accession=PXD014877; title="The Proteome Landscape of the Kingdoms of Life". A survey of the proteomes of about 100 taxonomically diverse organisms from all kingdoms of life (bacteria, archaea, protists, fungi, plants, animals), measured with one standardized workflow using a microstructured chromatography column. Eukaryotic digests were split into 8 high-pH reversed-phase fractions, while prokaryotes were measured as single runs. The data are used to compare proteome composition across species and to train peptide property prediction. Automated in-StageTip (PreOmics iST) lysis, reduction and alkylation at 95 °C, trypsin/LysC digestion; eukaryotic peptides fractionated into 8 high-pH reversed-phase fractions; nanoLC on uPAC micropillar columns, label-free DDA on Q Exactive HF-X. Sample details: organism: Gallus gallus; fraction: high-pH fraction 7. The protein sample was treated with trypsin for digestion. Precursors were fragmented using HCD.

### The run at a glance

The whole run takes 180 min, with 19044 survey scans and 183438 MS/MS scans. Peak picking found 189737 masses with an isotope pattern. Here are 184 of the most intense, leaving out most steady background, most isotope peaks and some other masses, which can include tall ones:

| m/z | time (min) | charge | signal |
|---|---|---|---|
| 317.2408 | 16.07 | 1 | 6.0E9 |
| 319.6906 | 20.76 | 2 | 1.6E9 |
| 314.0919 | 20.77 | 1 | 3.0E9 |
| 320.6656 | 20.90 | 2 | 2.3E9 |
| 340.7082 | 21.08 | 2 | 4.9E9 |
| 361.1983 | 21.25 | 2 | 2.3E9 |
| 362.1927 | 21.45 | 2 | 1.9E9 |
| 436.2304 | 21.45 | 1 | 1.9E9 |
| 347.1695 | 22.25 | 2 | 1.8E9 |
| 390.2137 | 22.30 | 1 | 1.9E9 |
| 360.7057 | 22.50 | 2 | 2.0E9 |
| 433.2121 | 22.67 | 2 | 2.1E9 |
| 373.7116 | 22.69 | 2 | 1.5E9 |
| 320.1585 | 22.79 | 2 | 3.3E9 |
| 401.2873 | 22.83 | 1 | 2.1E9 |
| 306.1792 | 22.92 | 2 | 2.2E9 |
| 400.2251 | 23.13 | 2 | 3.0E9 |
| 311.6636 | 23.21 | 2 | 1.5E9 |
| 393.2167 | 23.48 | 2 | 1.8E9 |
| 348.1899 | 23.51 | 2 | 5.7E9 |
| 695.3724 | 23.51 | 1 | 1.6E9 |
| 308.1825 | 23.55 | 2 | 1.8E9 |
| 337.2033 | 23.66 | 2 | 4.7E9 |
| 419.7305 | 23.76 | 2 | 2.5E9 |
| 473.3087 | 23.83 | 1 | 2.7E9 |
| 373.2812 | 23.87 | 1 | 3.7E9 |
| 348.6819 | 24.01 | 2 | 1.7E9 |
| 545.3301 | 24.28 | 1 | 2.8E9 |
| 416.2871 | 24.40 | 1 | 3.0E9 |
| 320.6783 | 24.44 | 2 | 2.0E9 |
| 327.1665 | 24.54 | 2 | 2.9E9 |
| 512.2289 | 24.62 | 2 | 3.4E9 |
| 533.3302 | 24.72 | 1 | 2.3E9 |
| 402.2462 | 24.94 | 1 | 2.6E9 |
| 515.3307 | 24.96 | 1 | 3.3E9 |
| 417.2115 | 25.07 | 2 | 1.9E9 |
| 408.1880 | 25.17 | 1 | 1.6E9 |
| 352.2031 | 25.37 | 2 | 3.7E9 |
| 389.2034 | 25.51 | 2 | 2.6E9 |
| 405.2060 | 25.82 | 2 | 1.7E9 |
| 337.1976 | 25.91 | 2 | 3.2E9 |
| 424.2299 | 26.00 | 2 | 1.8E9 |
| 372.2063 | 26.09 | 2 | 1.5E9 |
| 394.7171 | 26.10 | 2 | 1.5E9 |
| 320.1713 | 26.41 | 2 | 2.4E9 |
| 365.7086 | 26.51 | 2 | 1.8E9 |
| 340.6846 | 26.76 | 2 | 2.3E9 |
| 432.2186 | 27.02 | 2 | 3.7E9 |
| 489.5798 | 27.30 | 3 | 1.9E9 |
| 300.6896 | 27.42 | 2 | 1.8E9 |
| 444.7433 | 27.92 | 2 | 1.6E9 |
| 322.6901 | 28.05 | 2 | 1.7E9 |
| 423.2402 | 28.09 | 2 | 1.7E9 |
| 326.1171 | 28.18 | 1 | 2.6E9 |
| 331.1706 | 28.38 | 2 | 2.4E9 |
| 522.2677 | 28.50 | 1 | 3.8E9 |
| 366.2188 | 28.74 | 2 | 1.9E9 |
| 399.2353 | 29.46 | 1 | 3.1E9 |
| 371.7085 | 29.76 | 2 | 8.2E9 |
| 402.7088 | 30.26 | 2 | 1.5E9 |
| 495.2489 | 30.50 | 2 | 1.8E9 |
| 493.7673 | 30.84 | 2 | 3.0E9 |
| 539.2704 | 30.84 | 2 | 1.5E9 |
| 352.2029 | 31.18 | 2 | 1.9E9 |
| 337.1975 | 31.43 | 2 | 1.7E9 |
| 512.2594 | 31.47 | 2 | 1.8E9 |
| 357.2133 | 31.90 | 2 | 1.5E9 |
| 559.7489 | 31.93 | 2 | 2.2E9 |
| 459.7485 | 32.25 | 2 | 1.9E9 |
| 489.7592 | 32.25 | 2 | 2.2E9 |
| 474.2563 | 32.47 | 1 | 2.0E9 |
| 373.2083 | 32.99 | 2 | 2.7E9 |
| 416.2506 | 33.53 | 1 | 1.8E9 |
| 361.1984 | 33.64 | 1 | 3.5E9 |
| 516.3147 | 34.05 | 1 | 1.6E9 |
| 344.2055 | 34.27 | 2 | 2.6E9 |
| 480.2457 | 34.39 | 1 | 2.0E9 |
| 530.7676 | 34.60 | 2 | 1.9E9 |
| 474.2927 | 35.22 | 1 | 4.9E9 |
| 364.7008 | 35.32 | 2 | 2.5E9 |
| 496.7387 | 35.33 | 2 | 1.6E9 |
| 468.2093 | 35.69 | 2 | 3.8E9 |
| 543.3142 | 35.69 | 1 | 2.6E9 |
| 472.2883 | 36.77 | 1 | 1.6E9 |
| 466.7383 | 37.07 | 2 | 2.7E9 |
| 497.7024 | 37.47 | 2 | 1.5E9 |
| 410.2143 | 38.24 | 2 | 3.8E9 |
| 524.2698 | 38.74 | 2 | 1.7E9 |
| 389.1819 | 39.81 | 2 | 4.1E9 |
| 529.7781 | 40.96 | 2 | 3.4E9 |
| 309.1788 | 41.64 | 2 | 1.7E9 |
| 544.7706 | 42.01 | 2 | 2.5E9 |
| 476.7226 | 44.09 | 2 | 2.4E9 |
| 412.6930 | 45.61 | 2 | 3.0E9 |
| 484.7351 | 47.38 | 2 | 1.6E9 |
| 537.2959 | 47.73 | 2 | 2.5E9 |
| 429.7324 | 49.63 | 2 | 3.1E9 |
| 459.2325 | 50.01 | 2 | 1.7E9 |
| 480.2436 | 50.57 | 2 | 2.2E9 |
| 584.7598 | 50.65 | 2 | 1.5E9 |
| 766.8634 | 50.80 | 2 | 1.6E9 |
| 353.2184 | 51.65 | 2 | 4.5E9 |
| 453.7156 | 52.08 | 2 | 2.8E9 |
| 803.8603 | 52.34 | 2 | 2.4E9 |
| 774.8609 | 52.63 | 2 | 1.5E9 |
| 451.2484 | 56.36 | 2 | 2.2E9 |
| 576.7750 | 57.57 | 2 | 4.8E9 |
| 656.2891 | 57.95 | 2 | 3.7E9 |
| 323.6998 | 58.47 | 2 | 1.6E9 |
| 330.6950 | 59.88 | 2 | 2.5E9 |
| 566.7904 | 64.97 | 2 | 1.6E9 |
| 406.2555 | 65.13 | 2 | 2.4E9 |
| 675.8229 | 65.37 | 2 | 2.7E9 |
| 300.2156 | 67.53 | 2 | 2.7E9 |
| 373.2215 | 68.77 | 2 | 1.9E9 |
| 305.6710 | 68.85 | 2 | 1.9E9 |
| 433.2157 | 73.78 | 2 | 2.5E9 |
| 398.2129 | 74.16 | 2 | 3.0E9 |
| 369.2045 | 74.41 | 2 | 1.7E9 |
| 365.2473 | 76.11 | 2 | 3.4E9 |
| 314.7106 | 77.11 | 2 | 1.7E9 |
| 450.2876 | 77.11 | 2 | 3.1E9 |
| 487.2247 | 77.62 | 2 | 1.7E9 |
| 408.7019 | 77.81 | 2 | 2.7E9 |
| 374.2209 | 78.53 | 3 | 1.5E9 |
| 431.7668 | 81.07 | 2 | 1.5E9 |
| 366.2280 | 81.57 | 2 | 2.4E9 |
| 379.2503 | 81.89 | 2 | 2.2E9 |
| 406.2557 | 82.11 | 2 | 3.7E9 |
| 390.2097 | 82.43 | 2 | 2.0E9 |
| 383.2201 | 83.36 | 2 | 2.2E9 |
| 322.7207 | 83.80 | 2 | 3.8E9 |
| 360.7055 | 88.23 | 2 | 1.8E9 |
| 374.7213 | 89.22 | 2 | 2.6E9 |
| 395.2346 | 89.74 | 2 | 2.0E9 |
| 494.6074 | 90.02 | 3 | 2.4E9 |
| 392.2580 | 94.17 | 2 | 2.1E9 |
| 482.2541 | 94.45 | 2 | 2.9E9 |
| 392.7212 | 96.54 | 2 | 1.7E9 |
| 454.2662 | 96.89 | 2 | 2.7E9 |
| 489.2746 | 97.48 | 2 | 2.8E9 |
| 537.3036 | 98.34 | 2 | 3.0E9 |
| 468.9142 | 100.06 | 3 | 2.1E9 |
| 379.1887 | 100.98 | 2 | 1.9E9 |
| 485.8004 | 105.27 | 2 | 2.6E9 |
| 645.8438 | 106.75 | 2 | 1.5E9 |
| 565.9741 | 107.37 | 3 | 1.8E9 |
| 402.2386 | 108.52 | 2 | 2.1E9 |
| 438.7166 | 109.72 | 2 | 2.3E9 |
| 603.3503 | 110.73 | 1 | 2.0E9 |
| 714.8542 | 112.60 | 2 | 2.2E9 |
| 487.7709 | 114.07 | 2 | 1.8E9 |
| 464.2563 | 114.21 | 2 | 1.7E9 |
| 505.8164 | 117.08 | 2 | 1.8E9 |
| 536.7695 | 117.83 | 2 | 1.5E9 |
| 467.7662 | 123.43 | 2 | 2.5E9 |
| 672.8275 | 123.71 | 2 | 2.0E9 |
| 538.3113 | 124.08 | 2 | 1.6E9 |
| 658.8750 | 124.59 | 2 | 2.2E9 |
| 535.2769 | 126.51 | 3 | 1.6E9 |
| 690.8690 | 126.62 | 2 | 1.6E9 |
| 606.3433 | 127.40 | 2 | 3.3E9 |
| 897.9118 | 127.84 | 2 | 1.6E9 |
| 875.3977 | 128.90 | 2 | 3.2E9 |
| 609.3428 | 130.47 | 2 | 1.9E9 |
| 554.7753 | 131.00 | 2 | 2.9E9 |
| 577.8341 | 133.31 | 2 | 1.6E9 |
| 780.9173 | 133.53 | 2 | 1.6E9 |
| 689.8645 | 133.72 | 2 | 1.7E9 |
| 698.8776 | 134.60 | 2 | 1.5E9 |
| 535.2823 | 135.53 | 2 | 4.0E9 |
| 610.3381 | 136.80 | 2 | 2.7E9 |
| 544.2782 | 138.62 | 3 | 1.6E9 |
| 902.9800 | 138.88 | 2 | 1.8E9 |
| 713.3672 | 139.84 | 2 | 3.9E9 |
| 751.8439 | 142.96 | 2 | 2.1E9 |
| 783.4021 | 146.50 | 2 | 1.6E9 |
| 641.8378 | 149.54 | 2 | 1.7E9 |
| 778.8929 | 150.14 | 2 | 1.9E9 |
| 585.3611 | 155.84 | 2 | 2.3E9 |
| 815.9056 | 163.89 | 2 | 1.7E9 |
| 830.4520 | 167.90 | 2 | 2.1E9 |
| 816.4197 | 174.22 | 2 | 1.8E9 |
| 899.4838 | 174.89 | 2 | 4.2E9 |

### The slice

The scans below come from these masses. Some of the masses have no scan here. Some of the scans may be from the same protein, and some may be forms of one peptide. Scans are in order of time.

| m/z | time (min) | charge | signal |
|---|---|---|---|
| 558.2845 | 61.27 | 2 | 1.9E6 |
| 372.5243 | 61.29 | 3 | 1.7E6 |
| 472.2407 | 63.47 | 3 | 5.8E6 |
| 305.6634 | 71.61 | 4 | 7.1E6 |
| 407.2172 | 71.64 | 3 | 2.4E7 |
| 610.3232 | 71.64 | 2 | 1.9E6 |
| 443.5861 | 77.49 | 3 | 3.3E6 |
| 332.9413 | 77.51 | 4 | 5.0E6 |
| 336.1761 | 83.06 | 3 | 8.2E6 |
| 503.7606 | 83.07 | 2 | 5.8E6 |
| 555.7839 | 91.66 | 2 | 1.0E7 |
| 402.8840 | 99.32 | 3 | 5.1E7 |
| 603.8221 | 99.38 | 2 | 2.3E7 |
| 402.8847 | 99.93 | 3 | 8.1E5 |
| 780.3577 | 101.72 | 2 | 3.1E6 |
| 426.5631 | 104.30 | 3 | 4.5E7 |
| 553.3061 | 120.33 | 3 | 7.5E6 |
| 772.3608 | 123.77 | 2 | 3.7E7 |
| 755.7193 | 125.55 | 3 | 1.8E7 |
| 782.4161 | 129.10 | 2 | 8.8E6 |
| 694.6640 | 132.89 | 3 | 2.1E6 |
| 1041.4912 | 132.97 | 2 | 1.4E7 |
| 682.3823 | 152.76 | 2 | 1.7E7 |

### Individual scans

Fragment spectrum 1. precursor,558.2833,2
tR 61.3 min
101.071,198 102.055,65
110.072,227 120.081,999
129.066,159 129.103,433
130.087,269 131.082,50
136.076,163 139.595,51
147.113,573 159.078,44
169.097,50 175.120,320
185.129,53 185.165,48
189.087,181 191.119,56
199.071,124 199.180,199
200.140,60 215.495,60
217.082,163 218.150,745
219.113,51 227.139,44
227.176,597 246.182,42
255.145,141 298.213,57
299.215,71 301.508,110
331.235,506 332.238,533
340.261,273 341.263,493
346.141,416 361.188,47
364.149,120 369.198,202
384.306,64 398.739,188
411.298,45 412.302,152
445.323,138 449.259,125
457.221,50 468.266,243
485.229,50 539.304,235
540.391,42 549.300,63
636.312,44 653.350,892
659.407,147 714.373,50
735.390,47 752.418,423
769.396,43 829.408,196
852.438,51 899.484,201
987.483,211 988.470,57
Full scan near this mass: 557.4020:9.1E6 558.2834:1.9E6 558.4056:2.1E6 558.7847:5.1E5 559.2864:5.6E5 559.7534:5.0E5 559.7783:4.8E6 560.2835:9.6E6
Labelled peaks:
175.120 y(1) +R
369.198 y(3) +GH
468.266 y(4) +V
539.304 y(5) +A
653.350 y(6) +N
752.418 y(7) +V
899.484 y(8) +F
217.082 b(2) +DT
364.149 b(3) +F
636.312 y(6)-NH3
735.390 y(7)-NH3
199.071 b(2)-H2O
346.141 b(3)-H2O
189.087 a(2)
361.188 int. FVN
110.072 Imm-H
120.081 Imm-F
Rank 1: DTFVNAVGHR (very high, 99%)

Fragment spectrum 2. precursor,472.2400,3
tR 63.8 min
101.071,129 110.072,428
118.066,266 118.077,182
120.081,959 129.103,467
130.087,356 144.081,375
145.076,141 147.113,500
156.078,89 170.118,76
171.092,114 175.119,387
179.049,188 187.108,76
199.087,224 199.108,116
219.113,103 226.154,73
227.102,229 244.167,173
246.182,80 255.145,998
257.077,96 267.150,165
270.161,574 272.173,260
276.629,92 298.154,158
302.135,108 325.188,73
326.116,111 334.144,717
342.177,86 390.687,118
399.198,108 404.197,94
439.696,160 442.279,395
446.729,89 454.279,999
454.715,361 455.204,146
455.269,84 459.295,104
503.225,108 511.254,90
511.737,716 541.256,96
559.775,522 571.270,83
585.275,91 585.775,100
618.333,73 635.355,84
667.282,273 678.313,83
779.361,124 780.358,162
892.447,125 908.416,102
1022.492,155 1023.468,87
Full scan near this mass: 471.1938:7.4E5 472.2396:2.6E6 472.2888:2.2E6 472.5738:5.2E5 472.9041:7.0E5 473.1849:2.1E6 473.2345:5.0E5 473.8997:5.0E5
Labelled peaks:
147.113 y(1) +K
246.182 y(2) +V
635.355 y(5) +QNF
276.629 b(4)++
667.282 b(5) +D
334.144 b(5)++
780.358 b(6) +I
390.687 b(6)++
908.416 b(7) +Q
454.715 b(7)++
511.737 b(8)++ +N
585.275 b(9)++ +F
129.103 y(1)-H2O
130.087 y(1)-NH3
618.333 y(5)-NH3
503.225 b(8)-NH3++
101.071 Imm-Q
110.072 Imm-H
120.081 Imm-F
585.775 b(9)++ M+1
Rank 1: HREEDIQNFVK (very high, 99%)

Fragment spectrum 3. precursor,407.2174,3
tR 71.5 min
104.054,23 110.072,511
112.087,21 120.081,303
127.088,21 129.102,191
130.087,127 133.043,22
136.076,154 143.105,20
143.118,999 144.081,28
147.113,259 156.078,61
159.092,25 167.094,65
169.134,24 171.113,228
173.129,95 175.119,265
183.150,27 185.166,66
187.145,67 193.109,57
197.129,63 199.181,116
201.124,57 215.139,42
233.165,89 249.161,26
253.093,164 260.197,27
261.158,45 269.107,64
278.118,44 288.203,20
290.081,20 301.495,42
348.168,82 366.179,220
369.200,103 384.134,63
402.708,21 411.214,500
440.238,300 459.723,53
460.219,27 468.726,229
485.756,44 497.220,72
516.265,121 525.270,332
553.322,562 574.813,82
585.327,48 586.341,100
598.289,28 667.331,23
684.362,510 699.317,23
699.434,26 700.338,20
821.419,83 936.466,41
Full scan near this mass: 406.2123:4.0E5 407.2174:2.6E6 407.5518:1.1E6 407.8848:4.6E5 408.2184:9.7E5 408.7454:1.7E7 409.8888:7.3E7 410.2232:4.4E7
Labelled peaks:
175.119 y(1) +R
369.200 y(2) +H(+57.02)
440.238 y(3) +A
553.322 y(4) +L
684.362 y(5) +M
821.419 y(6) +H
411.214 y(6)++
468.726 y(7)++ +D
525.270 y(8)++ +L
171.113 b(2) +AV
667.331 b(6)
459.723 y(7)-H2O++
460.219 y(7)-NH3++
516.265 y(8)-H2O++
143.118 a(2)
253.093 int. DH
269.107 int. HM
366.179 int. LDH
384.134 int. DHM
497.220 int. LDHM
104.054 Imm-M
110.072 Imm-H
112.087 Imm-R-NH3
Rank 1: AVLDHMLAH(+57.02)R (high, 90%)

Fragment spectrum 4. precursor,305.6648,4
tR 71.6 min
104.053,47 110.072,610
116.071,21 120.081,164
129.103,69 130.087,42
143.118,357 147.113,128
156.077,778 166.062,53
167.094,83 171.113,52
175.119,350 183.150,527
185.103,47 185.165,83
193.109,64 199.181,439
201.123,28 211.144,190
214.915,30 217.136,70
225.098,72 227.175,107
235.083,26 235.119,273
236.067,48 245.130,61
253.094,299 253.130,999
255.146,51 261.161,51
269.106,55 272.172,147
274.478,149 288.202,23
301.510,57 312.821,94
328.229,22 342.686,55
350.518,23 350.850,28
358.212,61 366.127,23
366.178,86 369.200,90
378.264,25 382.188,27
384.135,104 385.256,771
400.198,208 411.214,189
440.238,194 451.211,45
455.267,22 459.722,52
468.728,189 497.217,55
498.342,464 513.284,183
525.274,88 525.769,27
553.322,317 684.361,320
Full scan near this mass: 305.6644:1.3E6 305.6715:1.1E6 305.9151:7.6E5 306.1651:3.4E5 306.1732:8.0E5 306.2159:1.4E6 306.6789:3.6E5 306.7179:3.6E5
The same neutral mass as scan 3, at another charge and at about the same time. The peaks in common include that scan's y(1), y(2), y(3), y(4), y(5), y(6)++, y(7)++ and y(8)++.
Labelled peaks:
175.119 y(1) +R
369.200 y(2) +H(+57.02)
185.103 y(2)++
440.238 y(3) +A
553.322 y(4) +L
684.361 y(5) +M
342.686 y(5)++
411.214 y(6)++ +H
274.478 y(6)+++
468.728 y(7)++ +D
312.821 y(7)+++
525.274 y(8)++ +L
350.518 y(8)+++
171.113 b(2) +AV
459.722 y(7)-H2O++
143.118 a(2)
366.178 int. LDH
382.188 int. HML
384.135 int. DHM
497.217 int. LDHM
104.053 Imm-M
110.072 Imm-H
350.850 y(8)+++ M+1
Rank 1: AVLDHMLAH(+57.02)R (high, 90%)

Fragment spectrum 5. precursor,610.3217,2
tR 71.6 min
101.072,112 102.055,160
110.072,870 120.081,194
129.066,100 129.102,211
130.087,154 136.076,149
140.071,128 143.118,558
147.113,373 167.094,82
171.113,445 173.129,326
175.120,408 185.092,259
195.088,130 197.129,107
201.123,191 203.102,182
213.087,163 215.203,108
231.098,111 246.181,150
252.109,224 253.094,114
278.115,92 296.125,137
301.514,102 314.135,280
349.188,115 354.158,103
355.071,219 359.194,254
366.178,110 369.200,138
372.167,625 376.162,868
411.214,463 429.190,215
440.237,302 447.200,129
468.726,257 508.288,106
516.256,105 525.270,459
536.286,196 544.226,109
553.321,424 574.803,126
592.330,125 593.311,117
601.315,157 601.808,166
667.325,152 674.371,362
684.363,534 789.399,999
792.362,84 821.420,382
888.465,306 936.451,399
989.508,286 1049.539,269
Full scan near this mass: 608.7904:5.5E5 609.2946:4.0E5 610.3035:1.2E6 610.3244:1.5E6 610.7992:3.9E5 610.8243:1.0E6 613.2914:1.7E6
The same neutral mass as scan 4, at another charge and at about the same time. The peaks in common include that scan's y(1), y(2), y(3), y(4), y(5), y(6)++, y(7)++ and y(8)++.
Labelled peaks:
175.120 y(1) +R
369.200 y(2) +H(+57.02)
440.237 y(3) +A
553.321 y(4) +L
684.363 y(5) +M
821.420 y(6) +H
411.214 y(6)++
936.451 y(7) +D
468.726 y(7)++
1049.539 y(8) +L
525.270 y(8)++
574.803 y(9)++ +V
171.113 b(2) +AV
536.286 b(5) +LDH
667.325 b(6) +M
143.118 a(2)
508.288 a(5)
601.315 precursor-H2O++
601.808 precursor-NH3++
253.094 int. DH
366.178 int. LDH
110.072 Imm-H
Rank 1: AVLDHMLAH(+57.02)R (high, 90%)

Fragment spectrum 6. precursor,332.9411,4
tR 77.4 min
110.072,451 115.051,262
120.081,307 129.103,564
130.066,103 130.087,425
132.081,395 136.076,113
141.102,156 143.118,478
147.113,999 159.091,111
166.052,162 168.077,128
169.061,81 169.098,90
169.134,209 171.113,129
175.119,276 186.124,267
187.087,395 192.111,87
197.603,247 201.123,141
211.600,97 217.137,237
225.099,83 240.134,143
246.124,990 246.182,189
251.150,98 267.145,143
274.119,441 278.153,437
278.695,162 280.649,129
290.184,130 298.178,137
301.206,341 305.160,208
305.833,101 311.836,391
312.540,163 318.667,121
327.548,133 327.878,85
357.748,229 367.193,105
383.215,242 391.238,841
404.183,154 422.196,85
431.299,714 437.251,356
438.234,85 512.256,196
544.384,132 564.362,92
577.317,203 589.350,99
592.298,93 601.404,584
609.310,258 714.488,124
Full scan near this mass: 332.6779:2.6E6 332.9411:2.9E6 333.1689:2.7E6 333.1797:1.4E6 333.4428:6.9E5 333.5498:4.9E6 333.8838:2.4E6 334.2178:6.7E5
Labelled peaks:
175.119 y(1) +R
383.215 y(3) +AH
192.111 y(3)++
512.256 y(4) +E
609.310 y(5) +P
305.160 y(5)++
171.113 b(2) +LG
143.118 a(2)
110.072 Imm-H
Rank 1: LGLLHSVPEAHR (moderate, 70%); else anything else (very low, 30%)

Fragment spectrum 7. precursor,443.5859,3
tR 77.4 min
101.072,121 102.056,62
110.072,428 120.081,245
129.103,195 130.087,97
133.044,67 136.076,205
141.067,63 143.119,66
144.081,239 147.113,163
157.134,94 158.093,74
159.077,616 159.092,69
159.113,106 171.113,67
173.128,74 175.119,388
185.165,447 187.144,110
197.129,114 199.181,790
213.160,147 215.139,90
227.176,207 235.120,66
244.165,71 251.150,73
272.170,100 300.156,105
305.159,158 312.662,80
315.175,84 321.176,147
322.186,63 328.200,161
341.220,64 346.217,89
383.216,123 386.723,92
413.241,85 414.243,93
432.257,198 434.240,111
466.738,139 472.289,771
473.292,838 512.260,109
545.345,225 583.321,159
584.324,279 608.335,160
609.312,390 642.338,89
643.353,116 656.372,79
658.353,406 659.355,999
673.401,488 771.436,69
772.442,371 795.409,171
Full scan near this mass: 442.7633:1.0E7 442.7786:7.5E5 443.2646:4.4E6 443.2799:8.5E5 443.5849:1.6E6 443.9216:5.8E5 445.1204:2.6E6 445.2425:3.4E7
Labelled peaks:
175.119 y(1) +R
383.216 y(3) +AH
512.260 y(4) +E
609.312 y(5) +P
305.159 y(5)++
795.409 y(7) +SV
466.738 y(8)++ +H
608.335 y(11)++ +GLL
171.113 b(2) +LG
158.093 y(1)-NH3
143.119 a(2)
102.056 Imm-E
110.072 Imm-H
Rank 1: LGLLHSVPEAHR (very high, 99%)

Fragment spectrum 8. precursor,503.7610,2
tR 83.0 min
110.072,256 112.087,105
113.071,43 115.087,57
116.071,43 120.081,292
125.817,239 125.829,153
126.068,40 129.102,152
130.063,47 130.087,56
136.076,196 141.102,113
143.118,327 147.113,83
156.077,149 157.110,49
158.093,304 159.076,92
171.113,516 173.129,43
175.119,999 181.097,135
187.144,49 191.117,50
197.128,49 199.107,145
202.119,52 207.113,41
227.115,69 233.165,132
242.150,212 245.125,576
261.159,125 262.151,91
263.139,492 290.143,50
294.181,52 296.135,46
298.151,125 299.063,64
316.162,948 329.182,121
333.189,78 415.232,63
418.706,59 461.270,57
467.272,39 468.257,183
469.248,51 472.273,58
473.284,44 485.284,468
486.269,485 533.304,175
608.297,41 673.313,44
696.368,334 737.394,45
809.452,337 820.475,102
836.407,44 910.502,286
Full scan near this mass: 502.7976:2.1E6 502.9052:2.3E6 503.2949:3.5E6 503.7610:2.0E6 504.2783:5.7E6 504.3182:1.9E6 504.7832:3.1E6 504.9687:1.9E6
Labelled peaks:
156.077 y(1) +H
227.115 y(2) +A
608.297 y(5) +HML
836.407 y(7) +LD
418.706 y(7)++
171.113 b(2) +AV
143.118 a(2)
110.072 Imm-H
Rank 1: AVLDHMLAH (low, 40%); else anything else (low, 60%)

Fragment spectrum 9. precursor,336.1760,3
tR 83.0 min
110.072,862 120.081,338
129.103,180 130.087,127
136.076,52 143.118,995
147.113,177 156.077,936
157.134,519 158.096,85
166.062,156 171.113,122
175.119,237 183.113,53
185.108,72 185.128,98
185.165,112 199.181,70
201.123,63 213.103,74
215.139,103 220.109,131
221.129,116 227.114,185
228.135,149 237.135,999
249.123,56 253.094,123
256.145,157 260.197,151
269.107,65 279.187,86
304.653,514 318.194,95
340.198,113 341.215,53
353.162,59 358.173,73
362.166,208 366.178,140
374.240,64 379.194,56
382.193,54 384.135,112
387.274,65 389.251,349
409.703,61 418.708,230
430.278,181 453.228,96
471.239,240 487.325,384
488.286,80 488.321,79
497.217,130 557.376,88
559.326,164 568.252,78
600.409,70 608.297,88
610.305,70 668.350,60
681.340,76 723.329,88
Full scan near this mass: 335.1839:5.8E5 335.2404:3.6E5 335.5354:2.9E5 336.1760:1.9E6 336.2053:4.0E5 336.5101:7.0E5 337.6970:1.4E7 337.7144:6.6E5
Against scan 5, the neutral mass is about 213.12 Da lighter. The peaks in common include scan 5's b(2). Shifted by that mass: scan 5's y(2) to 156.077 (y(1) here), y(3) to 227.114 (y(2) here), y(4) to 340.198 (y(3) here), y(5) to 471.239 (y(4) here), y(6) to 608.297 (y(5) here).
Labelled peaks:
156.077 y(1) +H
227.114 y(2) +A
340.198 y(3) +L
471.239 y(4) +M
608.297 y(5) +H
304.653 y(5)++
723.329 y(6) +D
362.166 y(6)++
418.708 y(7)++ +L
171.113 b(2) +AV
453.228 y(4)-H2O
353.162 y(6)-H2O++
409.703 y(7)-H2O++
143.118 a(2)
366.178 int. LDH
382.193 int. HML
384.135 int. DHM
497.217 int. LDHM
110.072 Imm-H
Rank 1: AVLDHMLAH (very high, 99%)

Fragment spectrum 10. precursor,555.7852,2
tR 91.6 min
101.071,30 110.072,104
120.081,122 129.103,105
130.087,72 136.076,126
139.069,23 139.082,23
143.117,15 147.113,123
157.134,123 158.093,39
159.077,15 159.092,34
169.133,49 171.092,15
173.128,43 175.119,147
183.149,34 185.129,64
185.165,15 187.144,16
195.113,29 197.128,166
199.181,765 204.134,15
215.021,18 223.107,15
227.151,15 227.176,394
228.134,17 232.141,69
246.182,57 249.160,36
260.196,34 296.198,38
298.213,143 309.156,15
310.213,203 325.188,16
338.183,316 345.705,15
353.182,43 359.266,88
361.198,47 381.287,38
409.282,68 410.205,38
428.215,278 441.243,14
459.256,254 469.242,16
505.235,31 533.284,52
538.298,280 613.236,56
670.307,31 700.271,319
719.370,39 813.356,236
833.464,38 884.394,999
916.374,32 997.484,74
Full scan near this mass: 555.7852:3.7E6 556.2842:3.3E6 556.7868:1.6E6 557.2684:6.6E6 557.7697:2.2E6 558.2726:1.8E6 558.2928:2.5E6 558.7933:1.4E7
Labelled peaks:
175.119 y(1) +R
338.183 y(2) +Y
613.236 y(4) +C(+57.02)D
700.271 y(5) +S
813.356 y(6) +L
884.394 y(7) +A
997.484 y(8) +I
227.176 b(2) +LI
298.213 b(3) +A
158.093 y(1)-NH3
199.181 a(2)
157.134 int. IA-CO
185.129 int. IA
136.076 Imm-Y
Rank 1: LIALSC(+57.02)DYR (very high, 99%)

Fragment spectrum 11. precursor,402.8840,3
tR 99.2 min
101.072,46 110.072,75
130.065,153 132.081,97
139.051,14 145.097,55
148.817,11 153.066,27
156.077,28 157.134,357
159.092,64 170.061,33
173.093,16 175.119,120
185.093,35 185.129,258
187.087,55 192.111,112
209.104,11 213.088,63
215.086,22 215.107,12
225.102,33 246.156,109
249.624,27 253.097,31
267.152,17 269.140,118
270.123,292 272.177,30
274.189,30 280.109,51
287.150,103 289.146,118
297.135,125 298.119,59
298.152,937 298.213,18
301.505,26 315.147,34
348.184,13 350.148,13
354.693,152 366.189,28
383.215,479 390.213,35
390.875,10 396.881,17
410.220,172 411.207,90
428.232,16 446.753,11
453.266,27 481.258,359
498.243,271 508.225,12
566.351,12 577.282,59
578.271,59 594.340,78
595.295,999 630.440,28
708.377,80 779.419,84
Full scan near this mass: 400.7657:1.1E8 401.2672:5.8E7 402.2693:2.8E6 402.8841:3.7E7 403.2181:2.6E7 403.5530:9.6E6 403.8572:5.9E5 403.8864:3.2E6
Labelled peaks:
175.119 y(1) +R
246.156 y(2) +A
383.215 y(3) +H
192.111 y(3)++
498.243 y(4) +D
249.624 y(4)++
595.295 y(5) +P
298.152 y(5)++
708.377 y(6) +L
354.693 y(6)++
779.419 y(7) +A
390.213 y(7)++
446.753 y(8)++ +L
315.147 b(2) +QW
428.232 b(3) +L
366.189 y(3)-NH3
577.282 y(5)-H2O
578.271 y(5)-NH3
289.146 y(5)-H2O++
297.135 b(2)-H2O
298.119 b(2)-NH3
410.220 b(3)-H2O
411.207 b(3)-NH3
481.258 b(4)-H2O
594.340 b(5)-H2O
101.072 a(1)
287.150 a(2)
396.881 precursor-H2O+++
157.134 int. LA-CO
185.093 int. PD-CO
185.129 int. LA
209.104 int. HA
213.088 int. PD
298.213 int. LAL
350.148 int. PDH
110.072 Imm-H
159.092 Imm-W
Rank 1: QWLALPDHAR (very high, 99%)

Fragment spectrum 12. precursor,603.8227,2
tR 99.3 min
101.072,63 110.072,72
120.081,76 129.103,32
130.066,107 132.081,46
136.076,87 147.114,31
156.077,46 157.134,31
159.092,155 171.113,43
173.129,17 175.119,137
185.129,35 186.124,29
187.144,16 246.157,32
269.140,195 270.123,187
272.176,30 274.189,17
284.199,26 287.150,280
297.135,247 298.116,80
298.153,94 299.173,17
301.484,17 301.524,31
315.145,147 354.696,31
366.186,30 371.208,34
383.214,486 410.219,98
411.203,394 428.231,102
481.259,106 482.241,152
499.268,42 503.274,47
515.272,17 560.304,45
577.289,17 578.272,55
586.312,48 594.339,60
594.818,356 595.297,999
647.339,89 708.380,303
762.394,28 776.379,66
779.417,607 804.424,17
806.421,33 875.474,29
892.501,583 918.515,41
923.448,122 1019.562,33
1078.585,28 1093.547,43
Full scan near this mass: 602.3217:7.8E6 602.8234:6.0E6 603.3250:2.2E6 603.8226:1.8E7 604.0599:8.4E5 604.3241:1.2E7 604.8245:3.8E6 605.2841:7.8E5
The same neutral mass as scan 11, at another charge and at about the same time. Recurring here: that scan's y(1), y(2), y(3), y(5), y(5)++, y(6), y(6)++ and y(7).
Labelled peaks:
175.119 y(1) +R
246.157 y(2) +A
383.214 y(3) +H
595.297 y(5) +PD
298.153 y(5)++
708.380 y(6) +L
354.696 y(6)++
779.417 y(7) +A
892.501 y(8) +L
1078.585 y(9) +W
315.145 b(2) +QW
428.231 b(3) +L
499.268 b(4) +A
366.186 y(3)-NH3
577.289 y(5)-H2O
578.272 y(5)-NH3
762.394 y(7)-NH3
875.474 y(8)-NH3
297.135 b(2)-H2O
298.116 b(2)-NH3
410.219 b(3)-H2O
411.203 b(3)-NH3
481.259 b(4)-H2O
482.241 b(4)-NH3
594.339 b(5)-H2O
806.421 b(7)-H2O
101.072 a(1)
287.150 a(2)
594.818 precursor-H2O++
157.134 int. LA-CO
185.129 int. LA
371.208 int. WLA
110.072 Imm-H
159.092 Imm-W
Rank 1: QWLALPDHAR (very high, 99%)

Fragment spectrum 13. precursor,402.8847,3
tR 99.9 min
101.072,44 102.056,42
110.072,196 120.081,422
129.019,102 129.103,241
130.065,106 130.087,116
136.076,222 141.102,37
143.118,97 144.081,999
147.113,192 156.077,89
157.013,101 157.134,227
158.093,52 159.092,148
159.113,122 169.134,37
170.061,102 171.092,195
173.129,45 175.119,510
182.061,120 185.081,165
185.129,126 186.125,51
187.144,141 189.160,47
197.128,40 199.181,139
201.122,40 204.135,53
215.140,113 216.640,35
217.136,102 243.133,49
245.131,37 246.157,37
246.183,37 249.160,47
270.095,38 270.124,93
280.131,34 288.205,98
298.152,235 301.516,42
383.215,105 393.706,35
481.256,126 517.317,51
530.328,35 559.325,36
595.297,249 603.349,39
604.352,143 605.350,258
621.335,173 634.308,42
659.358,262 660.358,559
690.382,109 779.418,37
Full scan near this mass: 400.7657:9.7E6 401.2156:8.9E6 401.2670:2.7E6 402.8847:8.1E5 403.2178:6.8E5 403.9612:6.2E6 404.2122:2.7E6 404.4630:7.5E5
Same neutral mass as scan 12, in a different charge state. Recurring here: that scan's y(1), y(2), y(3), y(5), y(5)++ and y(7).
Labelled peaks:
175.119 y(1) +R
246.157 y(2) +A
383.215 y(3) +H
595.297 y(5) +PD
298.152 y(5)++
779.418 y(7) +AL
158.093 y(1)-NH3
101.072 a(1)
110.072 Imm-H
159.092 Imm-W
Rank 1: QWLALPDHAR (very high, 98%)

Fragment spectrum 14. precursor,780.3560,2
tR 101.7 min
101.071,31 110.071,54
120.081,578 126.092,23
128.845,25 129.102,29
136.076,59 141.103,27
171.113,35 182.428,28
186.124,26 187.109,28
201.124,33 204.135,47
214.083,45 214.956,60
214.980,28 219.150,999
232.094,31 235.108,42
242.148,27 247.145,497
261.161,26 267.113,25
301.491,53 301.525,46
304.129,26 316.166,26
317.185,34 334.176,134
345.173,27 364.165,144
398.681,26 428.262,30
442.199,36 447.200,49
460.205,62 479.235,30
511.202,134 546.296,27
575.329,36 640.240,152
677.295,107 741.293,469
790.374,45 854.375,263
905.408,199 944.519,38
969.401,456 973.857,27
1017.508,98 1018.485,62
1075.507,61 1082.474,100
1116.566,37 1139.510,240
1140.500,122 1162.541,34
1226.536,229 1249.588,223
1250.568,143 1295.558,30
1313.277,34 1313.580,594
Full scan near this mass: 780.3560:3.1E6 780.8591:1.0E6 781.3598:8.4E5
Labelled peaks:
204.135 y(2) +GK
364.165 y(3) +C(+57.02)
511.202 y(4) +M(+15.99)
640.240 y(5) +E
741.293 y(6) +T
854.375 y(7) +I
969.401 y(8) +D
1082.474 y(9) +L
1139.510 y(10) +G
1226.536 y(11) +S
1313.580 y(12) +S
247.145 b(2) +VF
334.176 b(3) +S
129.102 y(1)-H2O
186.124 y(2)-H2O
187.109 y(2)-NH3
447.200 y(4)-CH4SO
677.295 y(6)-CH4SO
790.374 y(7)-CH4SO
905.408 y(8)-CH4SO
1018.485 y(9)-CH4SO
1075.507 y(10)-CH4SO
1162.541 y(11)-CH4SO
1295.558 y(12)-H2O
316.166 b(3)-H2O
219.150 a(2)
171.113 int. GL
214.083 int. SSG-H2O
232.094 int. SSG
235.108 int. FS
120.081 Imm-F
Rank 1: VFSSGLDITEM(+15.99)C(+57.02)GK (very high, 99%)

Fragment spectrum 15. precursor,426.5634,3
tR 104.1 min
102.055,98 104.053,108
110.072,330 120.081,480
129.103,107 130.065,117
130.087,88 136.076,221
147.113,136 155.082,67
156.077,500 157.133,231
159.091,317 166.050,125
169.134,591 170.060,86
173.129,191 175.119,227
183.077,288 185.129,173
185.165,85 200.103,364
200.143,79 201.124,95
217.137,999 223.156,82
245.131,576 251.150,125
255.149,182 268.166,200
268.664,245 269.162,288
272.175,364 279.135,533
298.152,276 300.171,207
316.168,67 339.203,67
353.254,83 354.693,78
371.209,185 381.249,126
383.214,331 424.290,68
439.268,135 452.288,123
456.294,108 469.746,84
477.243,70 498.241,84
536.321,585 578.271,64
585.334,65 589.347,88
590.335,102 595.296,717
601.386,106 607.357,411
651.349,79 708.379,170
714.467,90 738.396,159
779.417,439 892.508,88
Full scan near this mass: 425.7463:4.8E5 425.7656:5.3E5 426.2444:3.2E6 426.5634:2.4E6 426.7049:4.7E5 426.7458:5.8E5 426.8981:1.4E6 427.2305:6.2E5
Against scan 13, the neutral mass is about 71.04 Da heavier. The peaks in common include that scan's y(1), y(3), y(5), y(5)++ and y(7).
Labelled peaks:
175.119 y(1) +R
383.214 y(3) +HA
498.241 y(4) +D
595.296 y(5) +P
298.152 y(5)++
708.379 y(6) +L
354.693 y(6)++
779.417 y(7) +A
892.508 y(8) +L
200.103 b(2) +AQ
578.271 y(5)-NH3
183.077 b(2)-NH3
371.209 int. WLA
110.072 Imm-H
159.091 Imm-W
Rank 1: AQWLALPDHAR (very high, 99%)

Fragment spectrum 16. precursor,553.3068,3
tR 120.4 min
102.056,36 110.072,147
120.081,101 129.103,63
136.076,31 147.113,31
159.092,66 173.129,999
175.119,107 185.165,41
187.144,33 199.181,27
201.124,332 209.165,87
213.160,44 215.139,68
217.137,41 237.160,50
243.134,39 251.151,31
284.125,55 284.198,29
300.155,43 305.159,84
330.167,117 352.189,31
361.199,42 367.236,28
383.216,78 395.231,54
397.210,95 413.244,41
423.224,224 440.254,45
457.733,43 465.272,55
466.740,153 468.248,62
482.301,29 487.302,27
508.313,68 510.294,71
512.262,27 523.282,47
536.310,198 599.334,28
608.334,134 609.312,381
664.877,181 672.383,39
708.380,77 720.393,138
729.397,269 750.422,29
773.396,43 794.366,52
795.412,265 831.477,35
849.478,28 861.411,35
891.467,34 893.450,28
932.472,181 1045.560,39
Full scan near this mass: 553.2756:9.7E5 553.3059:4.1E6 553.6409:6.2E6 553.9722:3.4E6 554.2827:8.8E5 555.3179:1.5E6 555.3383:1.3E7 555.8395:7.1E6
Compared with scan 7, the neutral mass is about 329.16 Da heavier. Shared peaks include scan 7's y(1), y(3), y(4), y(5), y(5)++, y(7), y(8)++ and y(11)++.
Labelled peaks:
175.119 y(1) +R
383.216 y(3) +AH
512.262 y(4) +E
609.312 y(5) +P
305.159 y(5)++
708.380 y(6) +V
795.412 y(7) +S
932.472 y(8) +H
466.740 y(8)++
1045.560 y(9) +L
523.282 y(9)++
608.334 y(11)++ +GL
664.877 y(12)++ +L
729.397 y(13)++ +Q(+0.98)
201.124 b(2) +SL
330.167 b(3) +Q(+0.98)
457.733 y(8)-H2O++
599.334 y(11)-H2O++
720.393 y(13)-H2O++
173.129 a(2)
215.139 int. LQ(+0.98)-CO
243.134 int. LQ(+0.98)
251.151 int. LH
284.198 int. LGL
300.155 int. Q(+0.98)LG
397.210 int. VPEA
102.056 Imm-E
110.072 Imm-H
Rank 1: SLQ(+0.98)LGLLHSVPEAHR (high, 90%)

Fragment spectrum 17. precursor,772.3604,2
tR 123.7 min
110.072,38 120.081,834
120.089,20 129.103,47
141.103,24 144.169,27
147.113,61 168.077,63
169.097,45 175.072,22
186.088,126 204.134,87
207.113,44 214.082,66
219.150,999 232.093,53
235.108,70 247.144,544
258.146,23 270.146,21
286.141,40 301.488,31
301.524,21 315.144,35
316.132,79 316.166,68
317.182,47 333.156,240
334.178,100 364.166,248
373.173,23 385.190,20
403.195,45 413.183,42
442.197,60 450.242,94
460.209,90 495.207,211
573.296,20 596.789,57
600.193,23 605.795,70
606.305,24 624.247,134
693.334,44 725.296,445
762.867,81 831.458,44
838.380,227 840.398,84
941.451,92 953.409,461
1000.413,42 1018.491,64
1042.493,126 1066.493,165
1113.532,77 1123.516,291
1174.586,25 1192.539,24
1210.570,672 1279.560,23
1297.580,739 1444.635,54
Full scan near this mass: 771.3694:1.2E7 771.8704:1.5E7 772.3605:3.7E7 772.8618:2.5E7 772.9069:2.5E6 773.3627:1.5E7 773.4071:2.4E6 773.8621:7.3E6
Against scan 14, the neutral mass is about 15.99 Da lighter. Shared peaks include that scan's b(2), b(3), y(2) and y(3). Moved by the same mass: scan 14's y(4) to 495.207, y(5) to 624.247, y(6) to 725.296, y(7) to 838.380, y(8) to 953.409.
Labelled peaks:
147.113 y(1) +K
204.134 y(2) +G
364.166 y(3) +C(+57.02)
495.207 y(4) +M
624.247 y(5) +E
725.296 y(6) +T
838.380 y(7) +I
953.409 y(8) +D
1066.493 y(9) +L
1123.516 y(10) +G
1297.580 y(12) +SS
1444.635 y(13) +F
247.144 b(2) +VF
334.178 b(3) +S
129.103 y(1)-H2O
1192.539 y(11)-H2O
1279.560 y(12)-H2O
316.166 b(3)-H2O
403.195 b(4)-H2O
219.150 a(2)
175.072 int. SS
207.113 int. FS-CO
214.082 int. SSG-H2O
232.093 int. SSG
235.108 int. FS
258.146 int. SGL
286.141 int. GLD
373.173 int. SGLD
120.081 Imm-F
Rank 1: VFSSGLDITEMC(+57.02)GK (very high, 99%)
Looks chimeric with: QGFPATTFQDFQR/2 at m/z 771.87, with b(2) 186.088, b(3) 333.156, y(5) 693.334, y(6) 840.398, y(7) 941.451, y(8) 1042.493, y(9) 1113.532

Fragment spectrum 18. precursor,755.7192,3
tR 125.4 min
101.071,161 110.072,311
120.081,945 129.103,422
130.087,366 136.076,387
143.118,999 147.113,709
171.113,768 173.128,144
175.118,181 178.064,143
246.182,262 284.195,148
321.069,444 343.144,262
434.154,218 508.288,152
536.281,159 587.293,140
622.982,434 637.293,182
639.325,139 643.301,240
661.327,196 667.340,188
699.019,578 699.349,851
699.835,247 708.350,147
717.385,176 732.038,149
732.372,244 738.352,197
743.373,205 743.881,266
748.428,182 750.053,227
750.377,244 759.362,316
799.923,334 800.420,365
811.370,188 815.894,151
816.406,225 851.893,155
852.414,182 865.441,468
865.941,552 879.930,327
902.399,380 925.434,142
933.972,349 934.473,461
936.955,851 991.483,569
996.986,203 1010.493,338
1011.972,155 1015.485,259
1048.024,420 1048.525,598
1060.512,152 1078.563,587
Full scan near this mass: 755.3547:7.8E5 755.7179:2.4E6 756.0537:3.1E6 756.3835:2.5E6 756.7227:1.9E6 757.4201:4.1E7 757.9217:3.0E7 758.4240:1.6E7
Compared with scan 2, the neutral mass is about 850.44 Da heavier. The peaks in common include that scan's y(1) and y(2). Shifted by that mass, divided by the ion's charge: that scan's b(5)++ to 759.362 (b(13)++ here), b(6)++ to 815.894 (b(14)++ here), b(7)++ to 879.930 (b(15)++ here), b(8)++ to 936.955 (b(16)++ here), b(9)++ to 1010.493 (b(17)++ here).
Labelled peaks:
147.113 y(1) +K
246.182 y(2) +V
748.428 y(6)
639.325 y(10)++
743.373 y(12)++ +AH
799.923 y(13)++ +L
865.441 y(14)++ +M
933.972 y(15)++ +H
991.483 y(16)++ +D
661.327 y(16)+++
1048.024 y(17)++ +L
699.019 y(17)+++
732.038 y(18)+++ +V
171.113 b(2) +AV
284.195 b(3) +L
536.281 b(5) +DH
759.362 b(13)++
815.894 b(14)++ +I
879.930 b(15)++ +Q
936.955 b(16)++ +N
1010.493 b(17)++ +F
129.103 y(1)-H2O
130.087 y(1)-NH3
699.349 y(11)-NH3++
143.118 a(2)
508.288 a(5)
750.053 precursor-NH3+++
101.071 Imm-Q
110.072 Imm-H
120.081 Imm-F
732.372 y(18)+++ M+1
743.881 y(12)++ M+1
800.420 y(13)++ M+1
865.941 y(14)++ M+1
934.473 y(15)++ M+1
1048.525 y(17)++ M+1
Rank 1: AVLDHMLAHREEDIQNFVK (very high, 99%)

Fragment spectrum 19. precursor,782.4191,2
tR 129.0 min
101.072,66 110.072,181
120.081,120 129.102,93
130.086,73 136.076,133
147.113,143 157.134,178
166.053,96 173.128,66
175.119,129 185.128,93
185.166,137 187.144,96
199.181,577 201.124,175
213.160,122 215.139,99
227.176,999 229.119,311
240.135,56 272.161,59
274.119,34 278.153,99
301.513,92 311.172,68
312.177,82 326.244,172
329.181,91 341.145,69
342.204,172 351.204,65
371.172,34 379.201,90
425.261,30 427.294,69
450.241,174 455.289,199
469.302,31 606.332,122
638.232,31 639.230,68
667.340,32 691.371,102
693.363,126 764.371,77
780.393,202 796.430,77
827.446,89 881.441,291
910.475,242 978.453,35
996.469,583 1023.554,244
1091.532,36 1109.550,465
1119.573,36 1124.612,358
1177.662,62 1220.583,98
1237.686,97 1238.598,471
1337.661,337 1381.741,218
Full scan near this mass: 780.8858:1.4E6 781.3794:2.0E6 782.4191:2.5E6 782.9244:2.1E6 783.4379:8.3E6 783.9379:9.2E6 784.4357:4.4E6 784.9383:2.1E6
Labelled peaks:
147.113 y(1) +K
278.153 y(2) +M
379.201 y(3) +T
450.241 y(4) +A
606.332 y(6) +GV
693.363 y(7) +S
780.393 y(8) +S
881.441 y(9) +T
996.469 y(10) +D
1109.550 y(11) +L
1238.598 y(12) +E
1337.661 y(13) +V
227.176 b(2) +IL
326.244 b(3) +V
455.289 b(4) +E
129.102 y(1)-H2O
130.086 y(1)-NH3
978.453 y(10)-H2O
1091.532 y(11)-H2O
1220.583 y(12)-H2O
199.181 a(2)
427.294 a(4)
185.166 int. LV-CO
201.124 int. VE-CO
213.160 int. LV
229.119 int. VE
272.161 int. VAT
329.181 int. GVAT
342.204 int. LVE
Rank 1: ILVELDTSSGVATMK (very high, 99%)

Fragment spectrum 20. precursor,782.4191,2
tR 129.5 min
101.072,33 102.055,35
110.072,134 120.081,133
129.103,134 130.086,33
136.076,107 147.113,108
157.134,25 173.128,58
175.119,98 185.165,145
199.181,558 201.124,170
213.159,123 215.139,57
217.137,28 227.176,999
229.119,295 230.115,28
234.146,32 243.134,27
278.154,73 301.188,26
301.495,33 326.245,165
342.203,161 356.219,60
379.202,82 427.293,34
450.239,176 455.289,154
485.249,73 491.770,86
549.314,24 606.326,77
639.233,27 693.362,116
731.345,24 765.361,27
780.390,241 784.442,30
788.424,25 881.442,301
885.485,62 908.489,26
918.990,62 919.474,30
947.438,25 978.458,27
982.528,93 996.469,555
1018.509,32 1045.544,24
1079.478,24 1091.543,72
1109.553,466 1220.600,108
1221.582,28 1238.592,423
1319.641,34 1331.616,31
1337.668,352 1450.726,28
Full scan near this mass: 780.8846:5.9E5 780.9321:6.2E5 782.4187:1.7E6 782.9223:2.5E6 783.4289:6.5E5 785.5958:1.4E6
The same precursor as scan 19. The peaks in common include that scan's y(6), y(7), y(8), y(9), y(10), y(11), y(12) and y(13).
Labelled peaks:
147.113 y(1) +K
278.154 y(2) +M
379.202 y(3) +T
450.239 y(4) +A
549.314 y(5) +V
606.326 y(6) +G
693.362 y(7) +S
780.390 y(8) +S
881.442 y(9) +T
996.469 y(10) +D
1109.553 y(11) +L
1238.592 y(12) +E
1337.668 y(13) +V
227.176 b(2) +IL
326.245 b(3) +V
455.289 b(4) +E
784.442 b(7) +LDT
129.103 y(1)-H2O
130.086 y(1)-NH3
978.458 y(10)-H2O
1091.543 y(11)-H2O
1220.600 y(12)-H2O
1221.582 y(12)-NH3
1319.641 y(13)-H2O
199.181 a(2)
427.293 a(4)
185.165 int. LV-CO
201.124 int. VE-CO
213.159 int. LV
215.139 int. EL-CO
229.119 int. VE
243.134 int. EL
342.203 int. LVE
102.055 Imm-E
Rank 1: ILVELDTSSGVATMK (very high, 99%)

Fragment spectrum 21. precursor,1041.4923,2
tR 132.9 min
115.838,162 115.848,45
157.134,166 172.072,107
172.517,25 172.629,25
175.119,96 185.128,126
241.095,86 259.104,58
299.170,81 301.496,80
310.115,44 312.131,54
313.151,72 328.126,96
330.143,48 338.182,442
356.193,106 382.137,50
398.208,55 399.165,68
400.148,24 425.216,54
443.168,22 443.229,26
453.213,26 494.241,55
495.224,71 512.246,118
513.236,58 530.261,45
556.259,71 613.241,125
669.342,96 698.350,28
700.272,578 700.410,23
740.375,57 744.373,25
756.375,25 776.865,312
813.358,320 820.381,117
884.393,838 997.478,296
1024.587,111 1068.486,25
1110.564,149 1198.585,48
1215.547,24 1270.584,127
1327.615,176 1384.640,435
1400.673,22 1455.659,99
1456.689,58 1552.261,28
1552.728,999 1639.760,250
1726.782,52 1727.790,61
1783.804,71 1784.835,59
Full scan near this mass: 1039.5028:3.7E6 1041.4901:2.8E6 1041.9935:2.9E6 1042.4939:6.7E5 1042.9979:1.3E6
Against scan 10, this peptide measures about 971.41 Da heavier. Recurring here: that scan's y(1), y(2), y(4), y(5), y(6), y(7) and y(8). Shifted by that mass: scan 10's b(2) to 1198.585 (b(13) here).
Labelled peaks:
175.119 y(1) +R
338.182 y(2) +Y
453.213 y(3) +D
613.241 y(4) +C(+57.02)
700.272 y(5) +S
813.358 y(6) +L
884.393 y(7) +A
997.478 y(8) +I
1110.564 y(9) +L
1270.584 y(10) +C(+57.02)
1327.615 y(11) +G
1384.640 y(12) +G
1455.659 y(13) +A
1552.728 y(14) +P
776.865 y(14)++
1639.760 y(15) +S
820.381 y(15)++
1726.782 y(16) +S
1783.804 y(17) +G
185.128 b(2) +AI
299.170 b(3) +N
356.193 b(4) +G
443.229 b(5) +S
530.261 b(6) +S
698.350 b(8) +PA
1198.585 b(13)
425.216 b(5)-H2O
512.246 b(6)-H2O
513.236 b(6)-NH3
1068.486 b(12)-NH3
1727.790 b(18)-NH3
157.134 a(2)
172.072 int. NG
241.095 int. NGS-H2O
259.104 int. NGS
313.151 int. SPAG
443.168 int. PAGGC(+57.02)
556.259 int. PAGGC(+57.02)L
Rank 1: AINGSSPAGGC(+57.02)LIALSC(+57.02)DYR (very high, 99%)

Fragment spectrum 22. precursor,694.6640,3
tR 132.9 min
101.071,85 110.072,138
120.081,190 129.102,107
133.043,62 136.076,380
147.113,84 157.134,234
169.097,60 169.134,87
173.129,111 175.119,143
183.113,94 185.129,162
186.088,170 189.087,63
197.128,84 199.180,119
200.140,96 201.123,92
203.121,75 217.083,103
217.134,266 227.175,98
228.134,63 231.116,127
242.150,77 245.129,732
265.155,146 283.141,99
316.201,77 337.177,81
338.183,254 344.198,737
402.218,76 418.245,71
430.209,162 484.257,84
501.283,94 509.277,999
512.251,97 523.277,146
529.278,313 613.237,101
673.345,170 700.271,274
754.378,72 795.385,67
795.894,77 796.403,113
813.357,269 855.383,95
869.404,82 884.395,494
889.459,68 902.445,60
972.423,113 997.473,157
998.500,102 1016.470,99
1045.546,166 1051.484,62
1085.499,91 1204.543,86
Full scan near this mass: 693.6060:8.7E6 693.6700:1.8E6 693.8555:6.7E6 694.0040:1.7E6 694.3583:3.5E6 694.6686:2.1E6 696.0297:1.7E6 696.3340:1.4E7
Same neutral mass as scan 21, in a different charge state and at about the same time. The peaks in common include scan 21's b(2), y(1), y(2), y(4), y(5), y(6), y(7) and y(8).
Labelled peaks:
175.119 y(1) +R
338.183 y(2) +Y
613.237 y(4) +C(+57.02)D
700.271 y(5) +S
813.357 y(6) +L
884.395 y(7) +A
997.473 y(8) +I
185.129 b(2) +AI
972.423 b(11)
1085.499 b(12) +L
855.383 y(16)-NH3++
512.251 b(6)-H2O
157.134 a(2)
186.088 int. AGG
283.141 int. PAGG
133.043 Imm-C(cam)
136.076 Imm-Y
Rank 1: AINGSSPAGGC(+57.02)LIALSC(+57.02)DYR (high, 90%)

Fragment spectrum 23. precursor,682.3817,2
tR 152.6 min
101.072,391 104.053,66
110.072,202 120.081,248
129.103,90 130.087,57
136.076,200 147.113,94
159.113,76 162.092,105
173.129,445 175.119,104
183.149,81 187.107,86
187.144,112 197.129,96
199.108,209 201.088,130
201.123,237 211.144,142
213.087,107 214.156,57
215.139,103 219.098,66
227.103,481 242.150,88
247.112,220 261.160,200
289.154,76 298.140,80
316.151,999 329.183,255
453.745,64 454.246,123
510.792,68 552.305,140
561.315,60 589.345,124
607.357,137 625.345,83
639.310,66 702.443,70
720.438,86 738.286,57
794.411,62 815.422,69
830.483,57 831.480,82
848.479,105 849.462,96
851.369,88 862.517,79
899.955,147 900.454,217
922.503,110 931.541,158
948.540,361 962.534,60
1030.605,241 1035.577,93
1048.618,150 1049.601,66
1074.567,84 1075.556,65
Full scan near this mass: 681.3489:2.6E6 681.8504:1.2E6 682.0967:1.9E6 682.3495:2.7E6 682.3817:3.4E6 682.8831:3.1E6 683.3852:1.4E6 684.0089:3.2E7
Labelled peaks:
219.098 y(2) +EA
316.151 y(3) +P
639.310 y(6) +HSV
922.503 y(9) +GLL
1035.577 y(10) +L
201.123 b(2) +SL
329.183 b(3) +Q
862.517 b(8)
1048.618 b(10) +SV
201.088 y(2)-H2O
298.140 y(3)-H2O
931.541 b(9)-H2O
1030.605 b(10)-H2O
173.129 a(2)
101.072 Imm-Q
110.072 Imm-H
Rank 1: SLQLGLLHSVPEA (very high, 99%)

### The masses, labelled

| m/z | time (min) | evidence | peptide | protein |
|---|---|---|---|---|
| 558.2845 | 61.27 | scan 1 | DTFVNAVGHR | ECI1 |
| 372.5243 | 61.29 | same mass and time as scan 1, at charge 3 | DTFVNAVGHR | ECI1 |
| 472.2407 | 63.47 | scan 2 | HREEDIQNFVK | ECI1 |
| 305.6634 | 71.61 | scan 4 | AVLDHMLAH(+57.02)R | ECI1 |
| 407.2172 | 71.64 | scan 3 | AVLDHMLAH(+57.02)R | ECI1 |
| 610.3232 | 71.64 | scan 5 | AVLDHMLAH(+57.02)R | ECI1 |
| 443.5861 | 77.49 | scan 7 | LGLLHSVPEAHR | ECI1 |
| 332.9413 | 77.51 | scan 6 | LGLLHSVPEAHR (uncertain) | ECI1, if the peptide is right |
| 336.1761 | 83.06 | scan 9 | AVLDHMLAH | ECI1 |
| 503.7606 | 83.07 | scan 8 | AVLDHMLAH (only a guess) | ECI1, if the peptide is right |
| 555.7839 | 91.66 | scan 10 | LIALSC(+57.02)DYR | ECI1 |
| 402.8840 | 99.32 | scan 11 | QWLALPDHAR | ECI1 |
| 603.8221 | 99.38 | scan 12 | QWLALPDHAR | ECI1 |
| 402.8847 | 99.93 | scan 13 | QWLALPDHAR | ECI1 |
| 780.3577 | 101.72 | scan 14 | VFSSGLDITEM(+15.99)C(+57.02)GK | ECI1 |
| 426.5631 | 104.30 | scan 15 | AQWLALPDHAR | ECI1 |
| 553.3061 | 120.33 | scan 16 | SLQ(+0.98)LGLLHSVPEAHR | ECI1 |
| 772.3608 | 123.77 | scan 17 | VFSSGLDITEMC(+57.02)GK | ECI1 |
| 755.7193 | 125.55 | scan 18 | AVLDHMLAHREEDIQNFVK | ECI1 |
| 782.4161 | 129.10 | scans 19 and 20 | ILVELDTSSGVATMK | ECI1 |
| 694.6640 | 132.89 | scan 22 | AINGSSPAGGC(+57.02)LIALSC(+57.02)DYR | ECI1 |
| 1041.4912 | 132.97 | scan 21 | AINGSSPAGGC(+57.02)LIALSC(+57.02)DYR | ECI1 |
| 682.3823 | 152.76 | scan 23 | SLQLGLLHSVPEA | ECI1 |

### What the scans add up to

- Scans 1, 2, 3, 4, 5, 7, 9, 10, 11, 12, 13, 14, 15, 16, 17, 18, 19, 20, 21, 22 and 23: 14 peptides of Enoyl-CoA delta isomerase 1, mitochondrial (ECI1, A0A8V0YYX3). These scans cover residues 83-97, 139-152, 181-200, 227-236, 241-255, 277-287 and 297-315 of its 338 residues. Scans 6 and 8 may belong here too.